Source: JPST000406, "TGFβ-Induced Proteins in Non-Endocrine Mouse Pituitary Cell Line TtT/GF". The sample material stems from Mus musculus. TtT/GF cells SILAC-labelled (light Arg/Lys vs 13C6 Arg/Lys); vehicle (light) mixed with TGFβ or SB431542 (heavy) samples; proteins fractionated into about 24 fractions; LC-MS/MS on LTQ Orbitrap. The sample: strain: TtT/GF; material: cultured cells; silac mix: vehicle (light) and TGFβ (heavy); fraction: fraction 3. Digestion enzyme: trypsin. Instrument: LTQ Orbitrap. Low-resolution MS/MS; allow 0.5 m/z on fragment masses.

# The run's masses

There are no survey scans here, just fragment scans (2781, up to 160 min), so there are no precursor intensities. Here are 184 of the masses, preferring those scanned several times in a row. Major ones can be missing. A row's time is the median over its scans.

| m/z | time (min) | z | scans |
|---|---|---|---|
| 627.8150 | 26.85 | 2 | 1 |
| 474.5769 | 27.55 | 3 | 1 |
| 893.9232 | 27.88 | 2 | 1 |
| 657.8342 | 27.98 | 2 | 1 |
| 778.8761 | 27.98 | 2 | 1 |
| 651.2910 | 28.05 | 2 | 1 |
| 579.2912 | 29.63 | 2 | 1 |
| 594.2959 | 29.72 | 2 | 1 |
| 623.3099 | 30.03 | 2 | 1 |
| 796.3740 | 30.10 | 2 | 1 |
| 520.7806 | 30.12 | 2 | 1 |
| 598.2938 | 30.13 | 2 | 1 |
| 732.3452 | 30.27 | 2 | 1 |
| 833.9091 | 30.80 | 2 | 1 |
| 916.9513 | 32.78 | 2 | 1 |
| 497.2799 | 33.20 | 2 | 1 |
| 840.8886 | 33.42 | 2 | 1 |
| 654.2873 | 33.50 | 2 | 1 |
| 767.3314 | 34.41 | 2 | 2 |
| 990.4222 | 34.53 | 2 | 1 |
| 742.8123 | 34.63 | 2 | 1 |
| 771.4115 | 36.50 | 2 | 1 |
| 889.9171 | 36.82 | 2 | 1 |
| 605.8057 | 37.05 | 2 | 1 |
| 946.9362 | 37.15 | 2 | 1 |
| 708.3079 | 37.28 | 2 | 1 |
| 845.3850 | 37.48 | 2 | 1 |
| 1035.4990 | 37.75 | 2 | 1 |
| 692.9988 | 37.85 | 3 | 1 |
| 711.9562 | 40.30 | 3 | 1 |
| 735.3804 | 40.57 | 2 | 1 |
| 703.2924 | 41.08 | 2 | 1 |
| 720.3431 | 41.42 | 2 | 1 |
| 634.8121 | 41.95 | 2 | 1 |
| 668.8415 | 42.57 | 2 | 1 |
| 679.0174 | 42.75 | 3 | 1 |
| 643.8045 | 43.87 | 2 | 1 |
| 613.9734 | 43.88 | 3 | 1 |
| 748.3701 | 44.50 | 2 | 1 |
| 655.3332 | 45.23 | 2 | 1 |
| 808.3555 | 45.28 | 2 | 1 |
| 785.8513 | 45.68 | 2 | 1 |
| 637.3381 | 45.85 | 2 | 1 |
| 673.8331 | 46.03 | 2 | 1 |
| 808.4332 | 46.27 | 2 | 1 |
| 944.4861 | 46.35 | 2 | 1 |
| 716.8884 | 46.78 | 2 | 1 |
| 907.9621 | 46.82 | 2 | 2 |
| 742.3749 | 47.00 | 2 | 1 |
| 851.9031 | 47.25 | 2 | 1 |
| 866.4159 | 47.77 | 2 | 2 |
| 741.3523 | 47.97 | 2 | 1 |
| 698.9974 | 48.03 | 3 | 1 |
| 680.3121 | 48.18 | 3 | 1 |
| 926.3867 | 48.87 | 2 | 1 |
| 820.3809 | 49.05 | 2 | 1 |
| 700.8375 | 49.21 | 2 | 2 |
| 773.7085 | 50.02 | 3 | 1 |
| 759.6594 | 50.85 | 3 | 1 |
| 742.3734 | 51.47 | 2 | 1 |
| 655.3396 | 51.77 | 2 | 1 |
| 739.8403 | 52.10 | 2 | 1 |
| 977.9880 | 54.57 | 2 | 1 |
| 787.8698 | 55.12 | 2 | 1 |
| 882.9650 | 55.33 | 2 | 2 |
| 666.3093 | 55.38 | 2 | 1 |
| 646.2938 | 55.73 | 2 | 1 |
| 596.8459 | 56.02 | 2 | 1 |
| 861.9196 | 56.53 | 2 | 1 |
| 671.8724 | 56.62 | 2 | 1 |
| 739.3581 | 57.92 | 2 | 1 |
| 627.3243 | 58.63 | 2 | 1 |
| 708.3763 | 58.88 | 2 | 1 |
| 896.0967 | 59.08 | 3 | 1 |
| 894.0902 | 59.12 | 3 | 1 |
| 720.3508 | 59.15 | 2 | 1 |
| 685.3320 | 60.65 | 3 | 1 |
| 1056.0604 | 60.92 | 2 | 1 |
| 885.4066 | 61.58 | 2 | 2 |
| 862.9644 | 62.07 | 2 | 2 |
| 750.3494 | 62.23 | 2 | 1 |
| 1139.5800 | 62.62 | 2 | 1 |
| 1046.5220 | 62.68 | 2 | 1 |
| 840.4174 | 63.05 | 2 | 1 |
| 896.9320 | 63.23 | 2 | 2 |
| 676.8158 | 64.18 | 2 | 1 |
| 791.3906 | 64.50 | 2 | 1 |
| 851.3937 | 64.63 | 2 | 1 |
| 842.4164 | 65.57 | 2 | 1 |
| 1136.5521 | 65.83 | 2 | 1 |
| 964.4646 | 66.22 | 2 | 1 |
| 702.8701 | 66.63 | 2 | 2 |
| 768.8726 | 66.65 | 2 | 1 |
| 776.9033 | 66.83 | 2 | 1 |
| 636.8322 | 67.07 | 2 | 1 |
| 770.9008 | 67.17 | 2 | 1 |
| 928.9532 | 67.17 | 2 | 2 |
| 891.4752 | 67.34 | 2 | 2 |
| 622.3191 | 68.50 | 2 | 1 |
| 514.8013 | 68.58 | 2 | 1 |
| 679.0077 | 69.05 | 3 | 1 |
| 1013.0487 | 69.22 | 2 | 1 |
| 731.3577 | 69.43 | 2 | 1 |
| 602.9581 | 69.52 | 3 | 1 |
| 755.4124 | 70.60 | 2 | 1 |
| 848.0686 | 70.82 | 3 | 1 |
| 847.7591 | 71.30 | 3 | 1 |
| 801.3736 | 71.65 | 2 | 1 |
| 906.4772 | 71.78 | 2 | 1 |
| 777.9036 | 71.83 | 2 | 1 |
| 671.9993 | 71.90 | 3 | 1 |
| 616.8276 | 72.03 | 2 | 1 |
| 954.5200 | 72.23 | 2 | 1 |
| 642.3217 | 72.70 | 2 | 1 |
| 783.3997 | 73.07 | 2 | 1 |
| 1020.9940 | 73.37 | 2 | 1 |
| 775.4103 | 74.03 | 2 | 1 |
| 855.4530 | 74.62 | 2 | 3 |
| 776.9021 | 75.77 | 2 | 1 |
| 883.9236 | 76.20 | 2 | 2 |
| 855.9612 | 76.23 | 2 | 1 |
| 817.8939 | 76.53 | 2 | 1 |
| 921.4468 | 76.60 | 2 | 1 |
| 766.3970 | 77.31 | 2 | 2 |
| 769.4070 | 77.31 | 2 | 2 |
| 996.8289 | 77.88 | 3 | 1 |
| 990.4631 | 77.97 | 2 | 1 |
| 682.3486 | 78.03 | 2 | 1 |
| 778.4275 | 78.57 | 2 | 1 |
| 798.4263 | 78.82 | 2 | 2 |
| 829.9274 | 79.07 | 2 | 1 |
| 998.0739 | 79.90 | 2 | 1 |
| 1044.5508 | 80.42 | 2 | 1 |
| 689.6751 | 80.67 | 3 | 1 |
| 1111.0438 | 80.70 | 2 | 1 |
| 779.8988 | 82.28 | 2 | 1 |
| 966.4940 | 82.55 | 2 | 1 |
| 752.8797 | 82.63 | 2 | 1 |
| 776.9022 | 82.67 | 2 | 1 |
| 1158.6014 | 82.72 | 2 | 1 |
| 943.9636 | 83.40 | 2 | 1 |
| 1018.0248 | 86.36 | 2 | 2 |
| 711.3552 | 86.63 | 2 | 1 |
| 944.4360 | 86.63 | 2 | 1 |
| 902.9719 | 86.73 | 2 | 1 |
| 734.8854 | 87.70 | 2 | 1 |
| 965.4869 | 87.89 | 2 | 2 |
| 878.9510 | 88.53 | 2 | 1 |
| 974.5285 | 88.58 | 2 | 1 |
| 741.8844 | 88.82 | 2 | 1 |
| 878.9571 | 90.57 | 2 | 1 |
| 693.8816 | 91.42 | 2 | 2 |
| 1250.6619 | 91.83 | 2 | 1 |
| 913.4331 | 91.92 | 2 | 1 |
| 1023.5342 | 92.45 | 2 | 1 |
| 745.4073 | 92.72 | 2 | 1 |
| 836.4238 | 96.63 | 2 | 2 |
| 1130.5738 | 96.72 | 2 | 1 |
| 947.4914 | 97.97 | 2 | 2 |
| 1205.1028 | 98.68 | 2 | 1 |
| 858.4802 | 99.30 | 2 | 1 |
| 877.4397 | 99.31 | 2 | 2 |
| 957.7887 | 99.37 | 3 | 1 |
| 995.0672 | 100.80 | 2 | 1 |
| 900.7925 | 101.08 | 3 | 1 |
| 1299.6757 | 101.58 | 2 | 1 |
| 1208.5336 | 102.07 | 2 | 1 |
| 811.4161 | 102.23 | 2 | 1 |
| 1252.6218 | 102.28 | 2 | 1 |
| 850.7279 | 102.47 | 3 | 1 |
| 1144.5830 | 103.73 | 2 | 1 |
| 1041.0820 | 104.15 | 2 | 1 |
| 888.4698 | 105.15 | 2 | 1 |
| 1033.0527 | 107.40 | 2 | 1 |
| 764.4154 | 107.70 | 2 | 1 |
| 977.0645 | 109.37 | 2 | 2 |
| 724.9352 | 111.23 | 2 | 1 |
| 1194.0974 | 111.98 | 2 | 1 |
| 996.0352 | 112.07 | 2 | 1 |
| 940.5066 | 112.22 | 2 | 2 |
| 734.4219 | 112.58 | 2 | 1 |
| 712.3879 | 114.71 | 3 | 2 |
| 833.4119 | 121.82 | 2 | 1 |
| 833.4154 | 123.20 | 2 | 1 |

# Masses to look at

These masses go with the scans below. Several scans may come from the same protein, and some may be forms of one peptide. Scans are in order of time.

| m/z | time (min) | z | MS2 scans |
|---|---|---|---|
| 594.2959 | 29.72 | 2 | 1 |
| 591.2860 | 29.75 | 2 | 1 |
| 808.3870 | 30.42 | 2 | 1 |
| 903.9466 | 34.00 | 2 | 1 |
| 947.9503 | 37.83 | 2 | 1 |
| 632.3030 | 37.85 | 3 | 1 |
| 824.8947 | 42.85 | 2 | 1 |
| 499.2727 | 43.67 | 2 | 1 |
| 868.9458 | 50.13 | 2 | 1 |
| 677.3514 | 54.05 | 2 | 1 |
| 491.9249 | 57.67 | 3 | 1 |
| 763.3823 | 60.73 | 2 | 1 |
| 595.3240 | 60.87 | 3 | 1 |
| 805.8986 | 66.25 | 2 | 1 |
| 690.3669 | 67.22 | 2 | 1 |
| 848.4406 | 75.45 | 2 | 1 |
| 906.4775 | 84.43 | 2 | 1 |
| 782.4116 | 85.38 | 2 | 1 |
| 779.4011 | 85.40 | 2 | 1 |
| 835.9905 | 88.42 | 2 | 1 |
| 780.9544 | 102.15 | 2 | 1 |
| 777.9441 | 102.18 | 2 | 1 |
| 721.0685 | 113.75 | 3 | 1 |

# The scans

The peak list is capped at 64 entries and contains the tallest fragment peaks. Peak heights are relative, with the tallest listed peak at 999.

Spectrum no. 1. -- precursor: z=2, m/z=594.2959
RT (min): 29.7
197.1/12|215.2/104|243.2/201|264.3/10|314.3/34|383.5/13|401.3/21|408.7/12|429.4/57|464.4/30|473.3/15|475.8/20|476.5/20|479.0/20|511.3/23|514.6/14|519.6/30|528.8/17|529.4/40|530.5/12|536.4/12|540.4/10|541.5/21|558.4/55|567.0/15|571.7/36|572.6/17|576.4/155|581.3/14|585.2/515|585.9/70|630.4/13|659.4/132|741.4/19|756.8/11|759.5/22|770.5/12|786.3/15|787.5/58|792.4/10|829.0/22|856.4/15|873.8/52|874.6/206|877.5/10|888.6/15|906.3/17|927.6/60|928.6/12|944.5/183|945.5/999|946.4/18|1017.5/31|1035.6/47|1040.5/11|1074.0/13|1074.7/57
Assigned peaks: {"429.4": "y3 +FEK[+6.0201]", "558.4": "y4 +E", "659.4": "y5 +T", "787.5": "y6 +Q", "874.6": "y7 +S", "945.5": "y8 +A", "1074.7": "y9 +E", "243.2": "b2 +IE", "314.3": "b3 +A", "401.3": "b4 +S", "529.4": "b5 +Q", "759.5": "b7 +TE", "1035.6": "b9 +FE", "541.5": "y4-NH3", "927.6": "y8-H2O", "464.4": "y8-H2O++", "511.3": "b5-H2O", "1017.5": "b9-H2O", "215.2": "a2", "585.2": "precursor-H2O++", "530.5": "b5 13C", "946.4": "y8 13C"}
Possible sequences: {"IEASQTEFEK[+6.0201]": 0.99}

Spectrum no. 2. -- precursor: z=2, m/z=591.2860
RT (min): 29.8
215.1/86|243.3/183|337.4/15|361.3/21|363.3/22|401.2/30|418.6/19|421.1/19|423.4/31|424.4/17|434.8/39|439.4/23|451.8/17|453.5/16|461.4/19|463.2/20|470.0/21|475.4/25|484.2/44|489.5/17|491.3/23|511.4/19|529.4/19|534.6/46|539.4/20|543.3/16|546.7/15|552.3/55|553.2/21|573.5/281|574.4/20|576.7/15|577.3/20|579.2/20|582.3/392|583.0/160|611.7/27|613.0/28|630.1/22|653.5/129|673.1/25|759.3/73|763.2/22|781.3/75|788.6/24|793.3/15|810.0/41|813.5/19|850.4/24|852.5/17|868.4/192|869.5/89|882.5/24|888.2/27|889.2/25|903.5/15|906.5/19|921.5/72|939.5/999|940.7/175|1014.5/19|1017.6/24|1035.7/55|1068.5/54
Relative to scan 1, this peptide measures about 6.02 Da lighter. Shared peaks include that scan's b2, b4, b7 and b9. Moved by the same mass: that scan's y3 to 423.4, y4 to 552.3, y5 to 653.5, y7 to 868.4, y8 to 939.5.
Assigned peaks: {"423.4": "y3 +FEK", "552.3": "y4 +E", "653.5": "y5 +T", "868.4": "y7 +SQ", "434.8": "y7++", "939.5": "y8 +A", "1068.5": "y9 +E", "243.3": "b2 +IE", "401.2": "b4 +AS", "759.3": "b7 +QTE", "1035.7": "b9 +FE", "850.4": "y7-H2O", "921.5": "y8-H2O", "1017.6": "b9-H2O", "215.1": "a2", "582.3": "precursor-H2O++", "553.2": "y4 13C", "869.5": "y7 13C", "940.7": "y8 13C"}
Possible sequences: {"IEASQTEFEK": 0.99}

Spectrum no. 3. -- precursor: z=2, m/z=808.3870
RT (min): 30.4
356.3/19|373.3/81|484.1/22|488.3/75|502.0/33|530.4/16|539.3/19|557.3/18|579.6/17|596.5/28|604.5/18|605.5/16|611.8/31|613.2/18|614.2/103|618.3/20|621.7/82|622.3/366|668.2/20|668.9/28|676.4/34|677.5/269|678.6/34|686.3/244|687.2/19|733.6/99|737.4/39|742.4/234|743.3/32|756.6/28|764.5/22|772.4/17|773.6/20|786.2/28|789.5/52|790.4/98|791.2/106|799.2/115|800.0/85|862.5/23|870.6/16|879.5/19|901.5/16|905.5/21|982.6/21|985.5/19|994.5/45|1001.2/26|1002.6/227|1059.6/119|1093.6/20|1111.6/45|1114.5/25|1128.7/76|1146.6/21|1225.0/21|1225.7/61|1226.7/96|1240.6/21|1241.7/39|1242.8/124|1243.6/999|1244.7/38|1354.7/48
Assigned peaks: {"488.3": "y4", "622.3": "y5 +K[+6.0201]", "737.4": "y6 +D", "905.5": "y8 +PA", "1002.6": "y9 +P", "502.0": "y9++", "1059.6": "y10 +G", "1146.6": "y11 +S", "1243.6": "y12 +P", "686.3": "y13++ +Q", "373.3": "b3 +MLQ", "557.3": "b5 +PS", "879.5": "b9", "994.5": "b10 +D", "1225.7": "b12 +K[+6.0201]P", "1354.7": "b13 +E", "742.4": "b14++ +E", "1226.7": "y12-NH3", "677.5": "y13-H2O++", "539.3": "b5-H2O", "596.5": "b6-H2O", "862.5": "b9-NH3", "1111.6": "b11-NH3", "790.4": "y7-H2O or b8-H2O", "799.2": "precursor-H2O++", "1244.7": "y12 13C"}
Possible sequences: {"MLQPSGPPADK[+6.0201]PEEN": 0.99}

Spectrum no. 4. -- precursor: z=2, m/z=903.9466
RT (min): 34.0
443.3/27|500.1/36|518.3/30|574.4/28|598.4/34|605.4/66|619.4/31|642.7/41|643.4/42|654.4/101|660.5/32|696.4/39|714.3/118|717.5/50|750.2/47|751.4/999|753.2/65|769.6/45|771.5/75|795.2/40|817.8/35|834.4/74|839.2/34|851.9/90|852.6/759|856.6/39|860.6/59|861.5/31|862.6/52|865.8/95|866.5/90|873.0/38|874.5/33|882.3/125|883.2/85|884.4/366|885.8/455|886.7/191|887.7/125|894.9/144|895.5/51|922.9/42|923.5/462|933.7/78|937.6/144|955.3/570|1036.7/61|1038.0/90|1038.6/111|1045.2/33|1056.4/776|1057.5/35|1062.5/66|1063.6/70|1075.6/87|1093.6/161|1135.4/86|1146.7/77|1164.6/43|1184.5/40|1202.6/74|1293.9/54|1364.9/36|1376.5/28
Assigned peaks: {"654.4": "y6", "751.4": "y7 +P", "852.6": "y8 +T", "923.5": "y9 +A", "1036.7": "y10 +I", "1093.6": "y11 +G", "1164.6": "y12 +A", "443.3": "b6", "643.4": "b8 +AE", "714.3": "b9 +A", "771.5": "b10 +G", "884.4": "b11 +I", "955.3": "b12 +A", "1056.4": "b13 +T", "834.4": "y8-H2O", "1075.6": "y11-H2O", "696.4": "b9-H2O", "866.5": "b11-H2O", "937.6": "b12-H2O", "1038.6": "b13-H2O", "1135.4": "b14-H2O", "894.9": "precursor-H2O++", "1057.5": "b13 13C"}
Possible sequences: {"AAAASAAEAGIATPGTEGER[+6.0201]": 0.90}

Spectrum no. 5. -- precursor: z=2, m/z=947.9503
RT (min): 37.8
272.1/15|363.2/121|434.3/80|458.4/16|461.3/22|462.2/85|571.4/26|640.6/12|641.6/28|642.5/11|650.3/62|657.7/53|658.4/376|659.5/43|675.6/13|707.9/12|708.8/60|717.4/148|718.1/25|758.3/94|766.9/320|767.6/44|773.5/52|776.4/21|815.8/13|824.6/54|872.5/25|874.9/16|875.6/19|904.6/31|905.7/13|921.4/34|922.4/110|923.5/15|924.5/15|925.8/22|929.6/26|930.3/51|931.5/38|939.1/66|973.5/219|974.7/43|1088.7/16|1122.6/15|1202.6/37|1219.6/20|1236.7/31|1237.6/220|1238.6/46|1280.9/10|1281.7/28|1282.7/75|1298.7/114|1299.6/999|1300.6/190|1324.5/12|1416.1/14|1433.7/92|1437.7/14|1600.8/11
Assigned peaks: {"571.4": "y4", "658.4": "y5 +S", "773.5": "y6 +D", "872.5": "y7 +V", "973.5": "y8 +T", "1202.6": "y10 +ND", "1299.6": "y11 +P", "650.3": "y11++", "1433.7": "y12 +K[+6.0201]", "717.4": "y12++", "766.9": "y13++ +V", "824.6": "y14++ +D", "363.2": "b3 +SC[+57.0215]D", "462.2": "b4 +V", "922.4": "b8", "1122.6": "b10 +TV", "1237.6": "b11 +D", "1437.7": "b13 +SL", "1600.8": "b14 +Y", "1281.7": "y11-H2O", "1282.7": "y11-NH3", "1219.6": "b11-H2O", "434.3": "a4", "939.1": "precursor-H2O++", "659.5": "y5 13C", "923.5": "b8 13C", "974.7": "y8 13C", "1238.6": "b11 13C", "1300.6": "y11 13C"}
Possible sequences: {"SC[+57.0215]DVK[+6.0201]PNDTVDSLYNR[+6.0201]": 0.99}

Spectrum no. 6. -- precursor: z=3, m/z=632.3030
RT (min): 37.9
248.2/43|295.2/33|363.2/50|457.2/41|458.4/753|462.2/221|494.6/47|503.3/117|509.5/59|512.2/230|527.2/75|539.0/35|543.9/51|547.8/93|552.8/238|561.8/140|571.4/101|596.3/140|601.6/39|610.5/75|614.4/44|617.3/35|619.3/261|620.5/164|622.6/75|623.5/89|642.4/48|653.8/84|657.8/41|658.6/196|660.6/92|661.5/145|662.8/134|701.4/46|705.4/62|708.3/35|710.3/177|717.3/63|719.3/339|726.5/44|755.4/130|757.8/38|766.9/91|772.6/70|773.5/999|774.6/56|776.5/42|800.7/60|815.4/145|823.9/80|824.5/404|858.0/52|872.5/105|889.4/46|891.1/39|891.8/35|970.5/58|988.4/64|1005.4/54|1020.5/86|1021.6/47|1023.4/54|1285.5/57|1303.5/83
Same neutral mass as scan 5, at another charge and at about the same time. The peaks in common include scan 5's b3, b4, y4, y5, y6, y7, y13++ and y14++.
Assigned peaks: {"295.2": "y2 +NR[+6.0201]", "458.4": "y3 +Y", "571.4": "y4 +L", "658.6": "y5 +S", "773.5": "y6 +D", "872.5": "y7 +V", "766.9": "y13++", "824.5": "y14++ +D", "248.2": "b2 +SC[+57.0215]", "363.2": "b3 +D", "462.2": "b4 +V", "596.3": "b5 +K[+6.0201]", "1023.4": "b9", "512.2": "b9++", "561.8": "b10++ +V", "619.3": "b11++ +D", "662.8": "b12++ +S", "719.3": "b13++ +L", "858.0": "b15++ +YN", "755.4": "y6-H2O", "815.4": "y14-H2O++", "503.3": "b9-H2O++", "552.8": "b10-H2O++", "653.8": "b12-H2O++", "710.3": "b13-H2O++", "774.6": "y6 13C"}
Possible sequences: {"SC[+57.0215]DVK[+6.0201]PNDTVDSLYNR[+6.0201]": 0.99}

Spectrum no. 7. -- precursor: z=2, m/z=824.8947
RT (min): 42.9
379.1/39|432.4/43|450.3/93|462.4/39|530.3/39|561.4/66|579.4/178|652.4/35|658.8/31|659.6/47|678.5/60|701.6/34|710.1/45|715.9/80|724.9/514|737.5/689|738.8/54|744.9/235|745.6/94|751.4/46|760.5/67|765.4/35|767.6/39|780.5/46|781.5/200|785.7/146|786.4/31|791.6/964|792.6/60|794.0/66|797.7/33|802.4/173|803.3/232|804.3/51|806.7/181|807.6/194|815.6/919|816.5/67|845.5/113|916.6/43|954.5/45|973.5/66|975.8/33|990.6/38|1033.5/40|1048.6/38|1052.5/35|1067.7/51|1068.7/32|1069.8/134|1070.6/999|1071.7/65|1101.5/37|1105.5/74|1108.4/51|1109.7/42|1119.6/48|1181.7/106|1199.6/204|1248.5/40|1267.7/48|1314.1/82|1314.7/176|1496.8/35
Assigned peaks: {"530.3": "y4", "845.5": "y6 +WE", "916.6": "y7 +A", "1070.6": "y9 +PG", "1199.6": "y10 +E", "1314.7": "y11 +D", "724.9": "y12++ +K[+6.0201]", "450.3": "b4", "579.4": "b5 +E", "990.6": "b9", "1119.6": "b10 +E", "1496.8": "b13 +ETF", "1181.7": "y10-H2O", "715.9": "y12-H2O++", "432.4": "b4-H2O", "561.4": "b5-H2O", "786.4": "b8-H2O", "1101.5": "b10-H2O", "815.6": "precursor-H2O++", "1071.7": "y9 13C"}
Possible sequences: {"AEK[+6.0201]DEPGAWEETFK[+6.0201]": 0.99}

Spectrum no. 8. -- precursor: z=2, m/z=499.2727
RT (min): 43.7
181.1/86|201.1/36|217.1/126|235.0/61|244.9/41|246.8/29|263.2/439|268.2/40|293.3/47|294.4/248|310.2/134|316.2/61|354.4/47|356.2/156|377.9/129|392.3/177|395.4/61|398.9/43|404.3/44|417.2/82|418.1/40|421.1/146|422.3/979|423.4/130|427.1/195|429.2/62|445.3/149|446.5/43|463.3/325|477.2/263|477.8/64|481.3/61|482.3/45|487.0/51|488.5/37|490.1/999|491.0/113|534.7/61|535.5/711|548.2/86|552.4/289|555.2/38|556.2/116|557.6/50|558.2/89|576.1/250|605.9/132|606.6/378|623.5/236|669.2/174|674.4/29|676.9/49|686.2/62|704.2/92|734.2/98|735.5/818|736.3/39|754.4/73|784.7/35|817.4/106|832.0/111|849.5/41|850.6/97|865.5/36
Assigned peaks: {"181.1": "y1 +R[+6.0201]", "294.4": "y2 +L", "422.3": "y3 +Q", "535.5": "y4 +I", "606.6": "y5 +A", "735.5": "y6 +E", "850.6": "y7 +D", "263.2": "b2 +FD", "392.3": "b3 +E", "463.3": "b4 +A", "817.4": "b7 +IQL", "404.3": "y3-H2O", "445.3": "b4-H2O", "558.2": "b5-H2O", "490.1": "precursor-H2O++", "423.4": "y3 13C", "736.3": "y6 13C"}
Possible sequences: {"FDEAIQLR[+6.0201]": 0.99}

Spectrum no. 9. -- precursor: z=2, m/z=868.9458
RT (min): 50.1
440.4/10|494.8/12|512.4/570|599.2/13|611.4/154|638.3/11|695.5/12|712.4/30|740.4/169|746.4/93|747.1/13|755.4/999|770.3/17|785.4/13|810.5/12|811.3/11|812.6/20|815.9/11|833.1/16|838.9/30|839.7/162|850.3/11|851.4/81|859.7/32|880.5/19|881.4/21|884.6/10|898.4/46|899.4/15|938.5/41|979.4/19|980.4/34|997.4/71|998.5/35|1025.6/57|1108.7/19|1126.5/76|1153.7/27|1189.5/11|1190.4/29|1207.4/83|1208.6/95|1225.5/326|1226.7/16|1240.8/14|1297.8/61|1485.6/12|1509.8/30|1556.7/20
Assigned peaks: {"512.4": "y4", "611.4": "y5 +V", "740.4": "y6 +E", "839.7": "y7 +V", "938.5": "y8 +V", "1025.6": "y9 +S", "1153.7": "y10 +Q", "1297.8": "y12 +GS", "1509.8": "y14 +PD", "755.4": "y14++", "812.6": "y15++ +N", "712.4": "b7", "898.4": "b9 +SV", "997.4": "b10 +V", "1126.5": "b11 +E", "1225.5": "b12 +V", "1556.7": "b15 +PYA", "746.4": "y14-H2O++", "880.5": "b9-H2O", "881.4": "b9-NH3", "980.4": "b10-NH3", "1208.6": "b12-NH3", "899.4": "b9 13C", "998.5": "b10 13C", "1226.7": "b12 13C"}
Possible sequences: {"INPDGSQSVVEVPYAR[+6.0201]": 0.99}

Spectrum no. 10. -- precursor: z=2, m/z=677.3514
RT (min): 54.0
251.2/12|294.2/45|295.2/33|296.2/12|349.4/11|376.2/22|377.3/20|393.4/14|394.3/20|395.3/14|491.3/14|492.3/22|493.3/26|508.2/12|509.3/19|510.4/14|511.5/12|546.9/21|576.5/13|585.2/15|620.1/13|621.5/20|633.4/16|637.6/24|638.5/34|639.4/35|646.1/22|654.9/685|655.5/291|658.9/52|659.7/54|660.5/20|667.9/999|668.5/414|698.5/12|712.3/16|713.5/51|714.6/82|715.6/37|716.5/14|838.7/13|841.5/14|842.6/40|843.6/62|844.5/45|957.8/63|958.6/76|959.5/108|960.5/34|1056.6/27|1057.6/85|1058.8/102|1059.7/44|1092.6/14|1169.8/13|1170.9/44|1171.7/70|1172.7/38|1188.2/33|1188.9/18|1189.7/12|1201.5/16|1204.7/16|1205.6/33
Assigned peaks: {"638.5": "y5", "376.2": "y6++ +L", "959.5": "b8", "492.3": "y4-H2O", "493.3": "y4-NH3", "667.9": "precursor-H2O++", "960.5": "b8 13C"}
Possible sequences: {"M[+15.9949]LNDILQDLEK[+6.0201]": 0.55, "something else": 0.45}

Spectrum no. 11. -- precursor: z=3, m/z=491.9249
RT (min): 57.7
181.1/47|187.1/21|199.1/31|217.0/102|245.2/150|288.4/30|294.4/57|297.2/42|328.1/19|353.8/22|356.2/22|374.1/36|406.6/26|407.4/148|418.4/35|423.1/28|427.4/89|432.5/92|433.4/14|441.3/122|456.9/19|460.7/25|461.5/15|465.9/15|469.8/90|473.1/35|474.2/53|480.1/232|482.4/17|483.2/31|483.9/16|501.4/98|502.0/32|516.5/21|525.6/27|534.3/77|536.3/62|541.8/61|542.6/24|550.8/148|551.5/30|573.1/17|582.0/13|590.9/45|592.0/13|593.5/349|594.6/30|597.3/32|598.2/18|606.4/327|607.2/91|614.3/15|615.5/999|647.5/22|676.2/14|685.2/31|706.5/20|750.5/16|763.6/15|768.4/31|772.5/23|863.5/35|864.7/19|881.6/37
Assigned peaks: {"294.4": "y2 +LR[+6.0201]", "407.4": "y3 +L", "536.3": "y4 +E", "593.5": "y5 +G", "706.5": "y6 +L", "501.4": "y9++ +HTG", "550.8": "y10++ +V", "615.5": "y11++ +E", "245.2": "b2 +DE", "374.1": "b3 +E", "768.4": "b7", "881.6": "b8 +L", "441.3": "b8++", "469.8": "b9++ +G", "534.3": "b10++ +E", "590.9": "b11++ +L", "647.5": "b12++ +L", "606.4": "y11-H2O++", "863.5": "b8-H2O", "432.5": "b8-H2O++", "217.0": "a2", "594.6": "y5 13C"}
Possible sequences: {"DEEVHTGLGELLR[+6.0201]": 0.99}

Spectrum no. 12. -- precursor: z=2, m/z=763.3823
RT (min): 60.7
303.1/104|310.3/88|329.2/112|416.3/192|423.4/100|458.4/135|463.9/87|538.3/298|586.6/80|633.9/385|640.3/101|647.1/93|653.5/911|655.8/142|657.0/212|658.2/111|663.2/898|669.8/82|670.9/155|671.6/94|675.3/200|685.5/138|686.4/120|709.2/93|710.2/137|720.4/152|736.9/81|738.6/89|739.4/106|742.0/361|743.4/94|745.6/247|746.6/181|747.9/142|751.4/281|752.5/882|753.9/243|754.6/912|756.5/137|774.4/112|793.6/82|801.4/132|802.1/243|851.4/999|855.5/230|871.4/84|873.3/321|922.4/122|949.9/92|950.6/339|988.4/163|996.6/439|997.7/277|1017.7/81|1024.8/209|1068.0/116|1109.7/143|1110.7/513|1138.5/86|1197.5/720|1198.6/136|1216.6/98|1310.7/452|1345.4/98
Assigned peaks: {"310.3": "y2 +ER[+6.0201]", "423.4": "y3 +I", "538.3": "y4 +D", "653.5": "y5 +D", "752.5": "y6 +V", "851.4": "y7 +V", "950.6": "y8 +V", "1110.7": "y9 +C[+57.0215]", "1197.5": "y10 +S", "1310.7": "y11 +L", "329.2": "b3 +SQL", "416.3": "b4 +S", "675.3": "b6 +C[+57.0215]V", "774.4": "b7 +V", "873.3": "b8 +V", "988.4": "b9 +D", "1216.6": "b11 +DI", "756.5": "b7-H2O", "855.5": "b8-H2O", "754.6": "precursor-H2O++"}
Possible sequences: {"SQLSC[+57.0215]VVVDDIER[+6.0201]": 0.99}

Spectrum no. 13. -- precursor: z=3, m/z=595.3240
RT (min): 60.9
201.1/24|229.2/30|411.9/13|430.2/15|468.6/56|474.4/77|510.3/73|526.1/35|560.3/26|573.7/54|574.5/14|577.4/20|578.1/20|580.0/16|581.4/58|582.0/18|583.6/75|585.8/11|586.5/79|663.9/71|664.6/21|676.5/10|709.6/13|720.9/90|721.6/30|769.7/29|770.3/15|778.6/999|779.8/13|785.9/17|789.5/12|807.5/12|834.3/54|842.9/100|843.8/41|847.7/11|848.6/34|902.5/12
Assigned peaks: {"474.4": "y4", "468.6": "y8++", "526.1": "y9++ +D", "663.9": "y11++ +FE", "720.9": "y12++ +N", "778.6": "y13++ +D", "842.9": "y14++ +E", "229.2": "b2 +VE", "581.4": "y10-H2O++", "201.1": "a2"}
Possible sequences: {"VEDNFEDIITK[+6.0201]PPVR[+6.0201]": 0.99}

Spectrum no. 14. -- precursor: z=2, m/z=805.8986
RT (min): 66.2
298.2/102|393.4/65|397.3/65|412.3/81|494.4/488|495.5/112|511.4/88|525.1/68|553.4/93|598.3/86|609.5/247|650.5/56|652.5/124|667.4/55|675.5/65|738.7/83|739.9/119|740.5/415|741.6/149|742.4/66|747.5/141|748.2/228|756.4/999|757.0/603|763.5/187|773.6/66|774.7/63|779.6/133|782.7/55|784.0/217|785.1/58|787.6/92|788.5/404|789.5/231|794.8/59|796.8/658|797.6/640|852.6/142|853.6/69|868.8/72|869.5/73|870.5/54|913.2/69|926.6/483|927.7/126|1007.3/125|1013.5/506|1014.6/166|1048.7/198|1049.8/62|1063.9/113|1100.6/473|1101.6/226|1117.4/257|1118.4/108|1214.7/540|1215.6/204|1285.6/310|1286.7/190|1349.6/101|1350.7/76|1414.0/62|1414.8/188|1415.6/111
Assigned peaks: {"393.4": "y3 +VIR[+6.0201]", "494.4": "y4 +T", "609.5": "y5 +D", "740.5": "y6 +M", "926.6": "y7 +W", "1013.5": "y8 +S", "1100.6": "y9 +S", "1214.7": "y10 +N", "1285.6": "y11 +A", "1414.8": "y12 +E", "756.4": "y13++ +P", "397.3": "b4", "511.4": "b5 +N", "598.3": "b6 +S", "1117.4": "b10", "747.5": "y13-H2O++", "667.4": "b7-H2O", "298.2": "a3", "796.8": "precursor-H2O++", "495.5": "y4 13C", "741.6": "y6 13C", "927.7": "y7 13C", "1014.6": "y8 13C", "1101.6": "y9 13C", "1118.4": "b10 13C", "1215.6": "y10 13C", "1286.7": "y11 13C", "1415.6": "y12 13C"}
Possible sequences: {"VPEANSSWMDTVIR[+6.0201]": 0.99}

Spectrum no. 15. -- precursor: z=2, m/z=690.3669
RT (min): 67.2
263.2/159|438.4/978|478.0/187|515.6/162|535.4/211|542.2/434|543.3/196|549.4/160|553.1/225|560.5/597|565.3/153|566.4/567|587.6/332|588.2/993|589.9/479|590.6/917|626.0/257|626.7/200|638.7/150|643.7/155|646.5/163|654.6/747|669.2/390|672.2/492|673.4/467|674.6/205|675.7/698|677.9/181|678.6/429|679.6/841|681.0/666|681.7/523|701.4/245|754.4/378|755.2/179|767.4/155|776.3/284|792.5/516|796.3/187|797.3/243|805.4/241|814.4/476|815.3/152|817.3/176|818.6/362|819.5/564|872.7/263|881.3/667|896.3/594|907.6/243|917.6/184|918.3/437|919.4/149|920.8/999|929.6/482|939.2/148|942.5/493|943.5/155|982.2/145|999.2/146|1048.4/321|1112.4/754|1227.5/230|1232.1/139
Assigned peaks: {"438.4": "y4", "566.4": "y5 +Q", "679.6": "y6 +L", "792.5": "y7 +I", "920.8": "y8 +Q", "1048.4": "y9 +Q", "590.6": "y10++ +M", "588.2": "b5", "701.4": "b6 +I", "814.4": "b7 +L", "942.5": "b8 +Q", "1112.4": "b10 +GL", "1227.5": "b11 +D", "549.4": "y5-NH3", "797.3": "b7-NH3", "681.7": "precursor-H2O++", "815.3": "b7 13C", "943.5": "b8 13C"}
Possible sequences: {"AEMQQILQGLDK[+6.0201]": 0.99}

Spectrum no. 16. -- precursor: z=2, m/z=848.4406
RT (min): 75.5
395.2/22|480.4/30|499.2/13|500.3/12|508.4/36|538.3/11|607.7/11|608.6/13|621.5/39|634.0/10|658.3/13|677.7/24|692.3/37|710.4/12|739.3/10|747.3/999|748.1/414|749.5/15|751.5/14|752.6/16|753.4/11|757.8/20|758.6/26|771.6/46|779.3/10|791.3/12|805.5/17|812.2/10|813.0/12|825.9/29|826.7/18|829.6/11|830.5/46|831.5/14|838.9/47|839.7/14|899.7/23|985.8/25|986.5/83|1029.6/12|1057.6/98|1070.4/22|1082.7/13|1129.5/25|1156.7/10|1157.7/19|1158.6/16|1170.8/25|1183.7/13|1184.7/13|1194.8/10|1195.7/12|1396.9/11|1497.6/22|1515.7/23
Assigned peaks: {"480.4": "y4", "771.6": "y6 +YQ", "899.7": "y7 +Q", "986.5": "y8 +S", "1057.6": "y9 +A", "1170.8": "y10 +L", "1515.7": "b13", "395.2": "b3-H2O", "508.4": "b4-H2O", "621.5": "b5-H2O", "1070.4": "b9-H2O"}
Possible sequences: {"EPWLLASQYQDAIR[+6.0201]": 0.99}

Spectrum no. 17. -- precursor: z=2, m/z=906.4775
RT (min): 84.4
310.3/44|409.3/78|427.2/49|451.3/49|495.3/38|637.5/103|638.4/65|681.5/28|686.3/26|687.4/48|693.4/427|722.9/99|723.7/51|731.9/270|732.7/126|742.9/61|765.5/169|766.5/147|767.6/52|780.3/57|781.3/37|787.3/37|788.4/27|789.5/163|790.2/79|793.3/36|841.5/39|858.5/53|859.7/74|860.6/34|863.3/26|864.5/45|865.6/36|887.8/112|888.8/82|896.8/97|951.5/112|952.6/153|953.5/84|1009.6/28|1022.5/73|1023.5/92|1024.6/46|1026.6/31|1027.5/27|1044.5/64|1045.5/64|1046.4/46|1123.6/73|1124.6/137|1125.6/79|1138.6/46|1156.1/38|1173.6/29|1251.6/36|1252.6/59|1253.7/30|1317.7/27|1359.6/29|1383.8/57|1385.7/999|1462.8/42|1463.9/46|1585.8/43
Assigned peaks: {"1044.5": "y10", "1385.7": "y13 +PPF", "693.4": "y13++", "742.9": "y14++ +V", "1585.8": "y15 +T", "427.2": "b4", "952.6": "b9", "1026.6": "y10-H2O", "1173.6": "y11-H2O", "310.3": "b3-H2O", "409.3": "b4-H2O", "953.5": "b9 13C"}
Possible sequences: {"IITVPPFLAYGEEGDGK[+6.0201]": 0.85, "something else": 0.15}

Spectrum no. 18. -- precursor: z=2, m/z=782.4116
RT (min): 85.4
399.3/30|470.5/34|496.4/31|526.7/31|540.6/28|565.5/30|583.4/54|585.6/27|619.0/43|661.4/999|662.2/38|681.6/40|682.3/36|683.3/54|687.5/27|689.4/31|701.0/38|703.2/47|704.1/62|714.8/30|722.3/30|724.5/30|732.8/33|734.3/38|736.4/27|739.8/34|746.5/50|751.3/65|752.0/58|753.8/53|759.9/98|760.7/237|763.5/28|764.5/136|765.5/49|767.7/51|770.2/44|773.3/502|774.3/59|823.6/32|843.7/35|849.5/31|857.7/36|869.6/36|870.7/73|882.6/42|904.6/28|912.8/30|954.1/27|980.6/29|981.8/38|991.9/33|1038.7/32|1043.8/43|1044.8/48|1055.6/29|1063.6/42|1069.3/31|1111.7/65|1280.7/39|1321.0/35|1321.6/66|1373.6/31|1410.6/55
Assigned peaks: {"583.4": "y5", "1111.7": "y9", "661.4": "y11++ +PI", "882.6": "b7", "981.8": "b8 +V", "1038.7": "b9 +G", "1280.7": "b11 +LE", "565.5": "y5-H2O", "736.4": "b6-NH3", "773.3": "precursor-H2O++"}
Possible sequences: {"LEPIWNEVGLEMK[+6.0201]": 0.98}

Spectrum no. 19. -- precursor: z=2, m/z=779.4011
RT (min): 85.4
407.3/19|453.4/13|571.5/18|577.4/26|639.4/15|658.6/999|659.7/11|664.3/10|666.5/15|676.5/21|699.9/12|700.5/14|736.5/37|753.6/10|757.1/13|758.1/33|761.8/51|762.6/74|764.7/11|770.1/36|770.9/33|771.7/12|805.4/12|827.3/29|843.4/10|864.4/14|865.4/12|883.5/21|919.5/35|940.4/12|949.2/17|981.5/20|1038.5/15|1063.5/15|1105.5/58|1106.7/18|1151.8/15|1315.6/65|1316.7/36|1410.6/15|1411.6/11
Against scan 18, the neutral mass is about 6.02 Da lighter. Recurring here: scan 18's b8. Moved by the same mass, divided by the ion's charge: that scan's y5 to 577.4, y9 to 1105.5, y11++ to 658.6.
Assigned peaks: {"577.4": "y5", "676.5": "y6 +V", "919.5": "y8 +NE", "1105.5": "y9 +W", "1315.6": "y11 +PI", "658.6": "y11++", "981.5": "b8", "736.5": "b6-NH3", "1106.7": "y9 13C", "1316.7": "y11 13C"}
Possible sequences: {"LEPIWNEVGLEMK": 0.99}

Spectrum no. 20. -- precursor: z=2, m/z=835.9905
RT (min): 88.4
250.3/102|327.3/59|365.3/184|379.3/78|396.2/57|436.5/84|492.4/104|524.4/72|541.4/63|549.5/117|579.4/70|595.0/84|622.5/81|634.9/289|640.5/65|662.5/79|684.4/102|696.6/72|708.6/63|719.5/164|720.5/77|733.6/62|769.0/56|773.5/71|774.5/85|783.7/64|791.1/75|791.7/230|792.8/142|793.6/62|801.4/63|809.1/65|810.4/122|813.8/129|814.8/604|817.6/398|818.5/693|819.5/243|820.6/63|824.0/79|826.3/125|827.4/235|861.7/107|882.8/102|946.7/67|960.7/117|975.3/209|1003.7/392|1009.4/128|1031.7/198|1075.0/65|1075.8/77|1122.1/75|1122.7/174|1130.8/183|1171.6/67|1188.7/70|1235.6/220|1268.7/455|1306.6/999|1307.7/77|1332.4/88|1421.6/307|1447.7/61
Assigned peaks: {"250.3": "y2 +PK[+6.0201]", "365.3": "y3 +D", "436.5": "y4 +A", "549.5": "y5 +I", "662.5": "y6 +I", "733.6": "y7 +A", "861.7": "y8 +Q", "960.7": "y9 +V", "1031.7": "y10 +A", "1130.8": "y11 +V", "541.4": "b5", "640.5": "b6 +V", "810.4": "b8 +AV", "1009.4": "b10 +QA", "1122.7": "b11 +I", "1235.6": "b12 +I", "1306.6": "b13 +A", "1421.6": "b14 +D", "524.4": "b5-NH3", "622.5": "b6-H2O or y12++", "1307.7": "b13 13C"}
Possible sequences: {"INEAIVAVQAIIADPK[+6.0201]": 0.99}

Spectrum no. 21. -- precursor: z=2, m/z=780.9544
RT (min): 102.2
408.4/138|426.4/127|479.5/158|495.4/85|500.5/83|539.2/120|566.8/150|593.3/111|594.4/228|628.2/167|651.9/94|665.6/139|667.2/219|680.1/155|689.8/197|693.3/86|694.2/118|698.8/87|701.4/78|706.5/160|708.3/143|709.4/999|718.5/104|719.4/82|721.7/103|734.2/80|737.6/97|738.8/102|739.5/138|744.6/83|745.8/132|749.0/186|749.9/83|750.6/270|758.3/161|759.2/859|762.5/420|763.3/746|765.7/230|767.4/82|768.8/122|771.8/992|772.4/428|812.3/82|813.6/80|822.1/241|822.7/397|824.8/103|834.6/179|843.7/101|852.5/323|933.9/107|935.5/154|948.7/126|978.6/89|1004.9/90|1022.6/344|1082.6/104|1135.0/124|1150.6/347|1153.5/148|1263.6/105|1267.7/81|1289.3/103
Assigned peaks: {"408.4": "y3 +NLR[+6.0201]", "479.5": "y4 +A", "594.4": "y5 +D", "709.4": "y6 +D", "822.7": "y7 +L", "935.5": "y8 +L", "1022.6": "y9 +S", "1150.6": "y10 +Q", "1263.6": "y11 +L", "539.2": "b5", "739.5": "b7 +SL", "852.5": "b8 +L", "1082.6": "b10 +DD", "1153.5": "b11 +A", "1267.7": "b12 +N", "834.6": "b8-H2O", "771.8": "precursor-H2O++"}
Possible sequences: {"IALLQSLLDDANLR[+6.0201]": 0.99}

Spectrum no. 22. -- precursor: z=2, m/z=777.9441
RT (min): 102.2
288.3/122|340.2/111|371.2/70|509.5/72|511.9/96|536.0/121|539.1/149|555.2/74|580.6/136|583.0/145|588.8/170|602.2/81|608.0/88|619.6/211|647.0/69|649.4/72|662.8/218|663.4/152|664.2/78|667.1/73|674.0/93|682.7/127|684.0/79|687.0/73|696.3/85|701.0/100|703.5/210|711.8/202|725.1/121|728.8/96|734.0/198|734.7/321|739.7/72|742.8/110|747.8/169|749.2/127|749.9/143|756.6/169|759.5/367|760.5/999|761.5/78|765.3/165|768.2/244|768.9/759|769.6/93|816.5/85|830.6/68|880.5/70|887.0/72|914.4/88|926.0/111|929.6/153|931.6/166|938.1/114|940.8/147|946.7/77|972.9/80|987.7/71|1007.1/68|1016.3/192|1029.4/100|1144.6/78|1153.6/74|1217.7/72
Against scan 21, this peptide measures about 6.02 Da lighter. Recurring here: scan 21's b7 and b11. Shifted by that mass: that scan's y6 to 703.5, y7 to 816.5, y8 to 929.6, y10 to 1144.6.
Assigned peaks: {"288.3": "y2 +LR", "703.5": "y6", "816.5": "y7 +L", "929.6": "y8 +L", "1144.6": "y10 +QS", "739.7": "b7", "1153.6": "b11", "768.9": "precursor-H2O++"}
Possible sequences: {"IALLQSLLDDANLR": 0.99}

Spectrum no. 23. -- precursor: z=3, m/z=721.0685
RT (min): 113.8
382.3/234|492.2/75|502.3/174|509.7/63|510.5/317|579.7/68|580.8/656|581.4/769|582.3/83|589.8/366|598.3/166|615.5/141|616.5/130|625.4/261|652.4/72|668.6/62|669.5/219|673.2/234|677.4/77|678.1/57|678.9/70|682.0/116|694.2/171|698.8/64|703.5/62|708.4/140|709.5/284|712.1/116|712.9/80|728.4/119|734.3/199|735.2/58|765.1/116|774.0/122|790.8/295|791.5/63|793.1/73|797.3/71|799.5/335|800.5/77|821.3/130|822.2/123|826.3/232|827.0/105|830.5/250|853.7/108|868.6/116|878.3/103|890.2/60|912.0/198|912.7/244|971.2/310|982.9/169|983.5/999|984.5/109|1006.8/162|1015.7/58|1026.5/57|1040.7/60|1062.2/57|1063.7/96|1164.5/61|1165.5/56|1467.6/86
Assigned peaks: {"382.3": "y3 +TQK[+6.0201]", "510.5": "y4 +Q", "581.4": "y5 +A", "589.8": "y11++", "625.4": "y12++ +A", "682.0": "y13++ +I", "774.0": "y15++ +LA", "830.5": "y16++ +I", "1015.7": "y20++", "502.3": "b5", "615.5": "b6 +I", "728.4": "b7 +L", "799.5": "b8 +A", "912.7": "b9 +I", "983.5": "b10 +A", "1040.7": "b11 +G", "678.1": "b14++ +GQE", "826.3": "b17++ +LLA", "677.4": "y6-NH3", "673.2": "y13-H2O++", "765.1": "y15-H2O++", "878.3": "y17-H2O++", "971.2": "y19-H2O++", "1006.8": "y20-H2O++", "582.3": "y5 13C", "800.5": "b8 13C", "984.5": "b10 13C"}
Possible sequences: {"MADAIILAIAGGQELLAQTQK[+6.0201]": 0.99}

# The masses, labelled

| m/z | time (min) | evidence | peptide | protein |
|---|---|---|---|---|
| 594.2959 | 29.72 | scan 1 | IEASQTEFEK[+6.0201] | Sec31a |
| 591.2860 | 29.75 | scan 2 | IEASQTEFEK | Sec31a |
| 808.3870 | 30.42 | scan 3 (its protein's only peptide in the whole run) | MLQPSGPPADK[+6.0201]PEEN | Sf3b5 (rests on one peptide) |
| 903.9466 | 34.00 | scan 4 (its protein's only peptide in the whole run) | AAAASAAEAGIATPGTEGER[+6.0201] | Psmd4 (or a close relative) (rests on one peptide) |
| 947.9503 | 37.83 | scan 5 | SC[+57.0215]DVK[+6.0201]PNDTVDSLYNR[+6.0201] | Aldh1l2 |
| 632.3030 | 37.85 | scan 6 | SC[+57.0215]DVK[+6.0201]PNDTVDSLYNR[+6.0201] | Aldh1l2 |
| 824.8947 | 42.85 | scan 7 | AEK[+6.0201]DEPGAWEETFK[+6.0201] | Ganab |
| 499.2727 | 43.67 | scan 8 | FDEAIQLR[+6.0201] | Pfkl |
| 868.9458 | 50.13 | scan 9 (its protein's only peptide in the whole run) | INPDGSQSVVEVPYAR[+6.0201] | Cnpy2 (rests on one peptide) |
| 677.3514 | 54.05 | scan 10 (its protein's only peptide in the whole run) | M[+15.9949]LNDILQDLEK[+6.0201] (uncertain) | Naaladl2, if the peptide is right (rests on one peptide) |
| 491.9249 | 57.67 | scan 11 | DEEVHTGLGELLR[+6.0201] | Serpinh1 |
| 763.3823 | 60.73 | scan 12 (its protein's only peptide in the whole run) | SQLSC[+57.0215]VVVDDIER[+6.0201] | Nsf (rests on one peptide) |
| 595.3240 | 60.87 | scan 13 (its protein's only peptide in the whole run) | VEDNFEDIITK[+6.0201]PPVR[+6.0201] | Dync1li1 (rests on one peptide) |
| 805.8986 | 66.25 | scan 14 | VPEANSSWMDTVIR[+6.0201] | Dlat |
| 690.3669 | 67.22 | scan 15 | AEMQQILQGLDK[+6.0201] | Asl |
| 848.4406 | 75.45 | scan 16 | EPWLLASQYQDAIR[+6.0201] | Ganab |
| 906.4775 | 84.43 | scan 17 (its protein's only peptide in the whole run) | IITVPPFLAYGEEGDGK[+6.0201] | Fkbp9 (rests on one peptide) |
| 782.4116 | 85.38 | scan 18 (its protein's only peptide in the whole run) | LEPIWNEVGLEMK[+6.0201] | Tmx3 (rests on one peptide) |
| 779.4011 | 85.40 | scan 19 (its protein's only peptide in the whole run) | LEPIWNEVGLEMK | Tmx3 (rests on one peptide) |
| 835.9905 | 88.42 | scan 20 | INEAIVAVQAIIADPK[+6.0201] | RTRAF |
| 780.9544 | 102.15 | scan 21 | IALLQSLLDDANLR[+6.0201] | Hook3 |
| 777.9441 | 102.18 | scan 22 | IALLQSLLDDANLR | Hook3 |
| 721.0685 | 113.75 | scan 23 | MADAIILAIAGGQELLAQTQK[+6.0201] | Sec31a |

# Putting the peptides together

- Scans 1, 2 and 23: 2 peptides of Protein transport protein Sec31A (Sec31a, Q3UPL0). These scans cover residues 461-470 and 594-614 of its 1230 residues.
- Scans 7 and 16: 2 peptides of Neutral alpha-glucosidase AB (Ganab, Q8BHN3). These scans cover residues 218-231 and 685-698 of its 944 residues.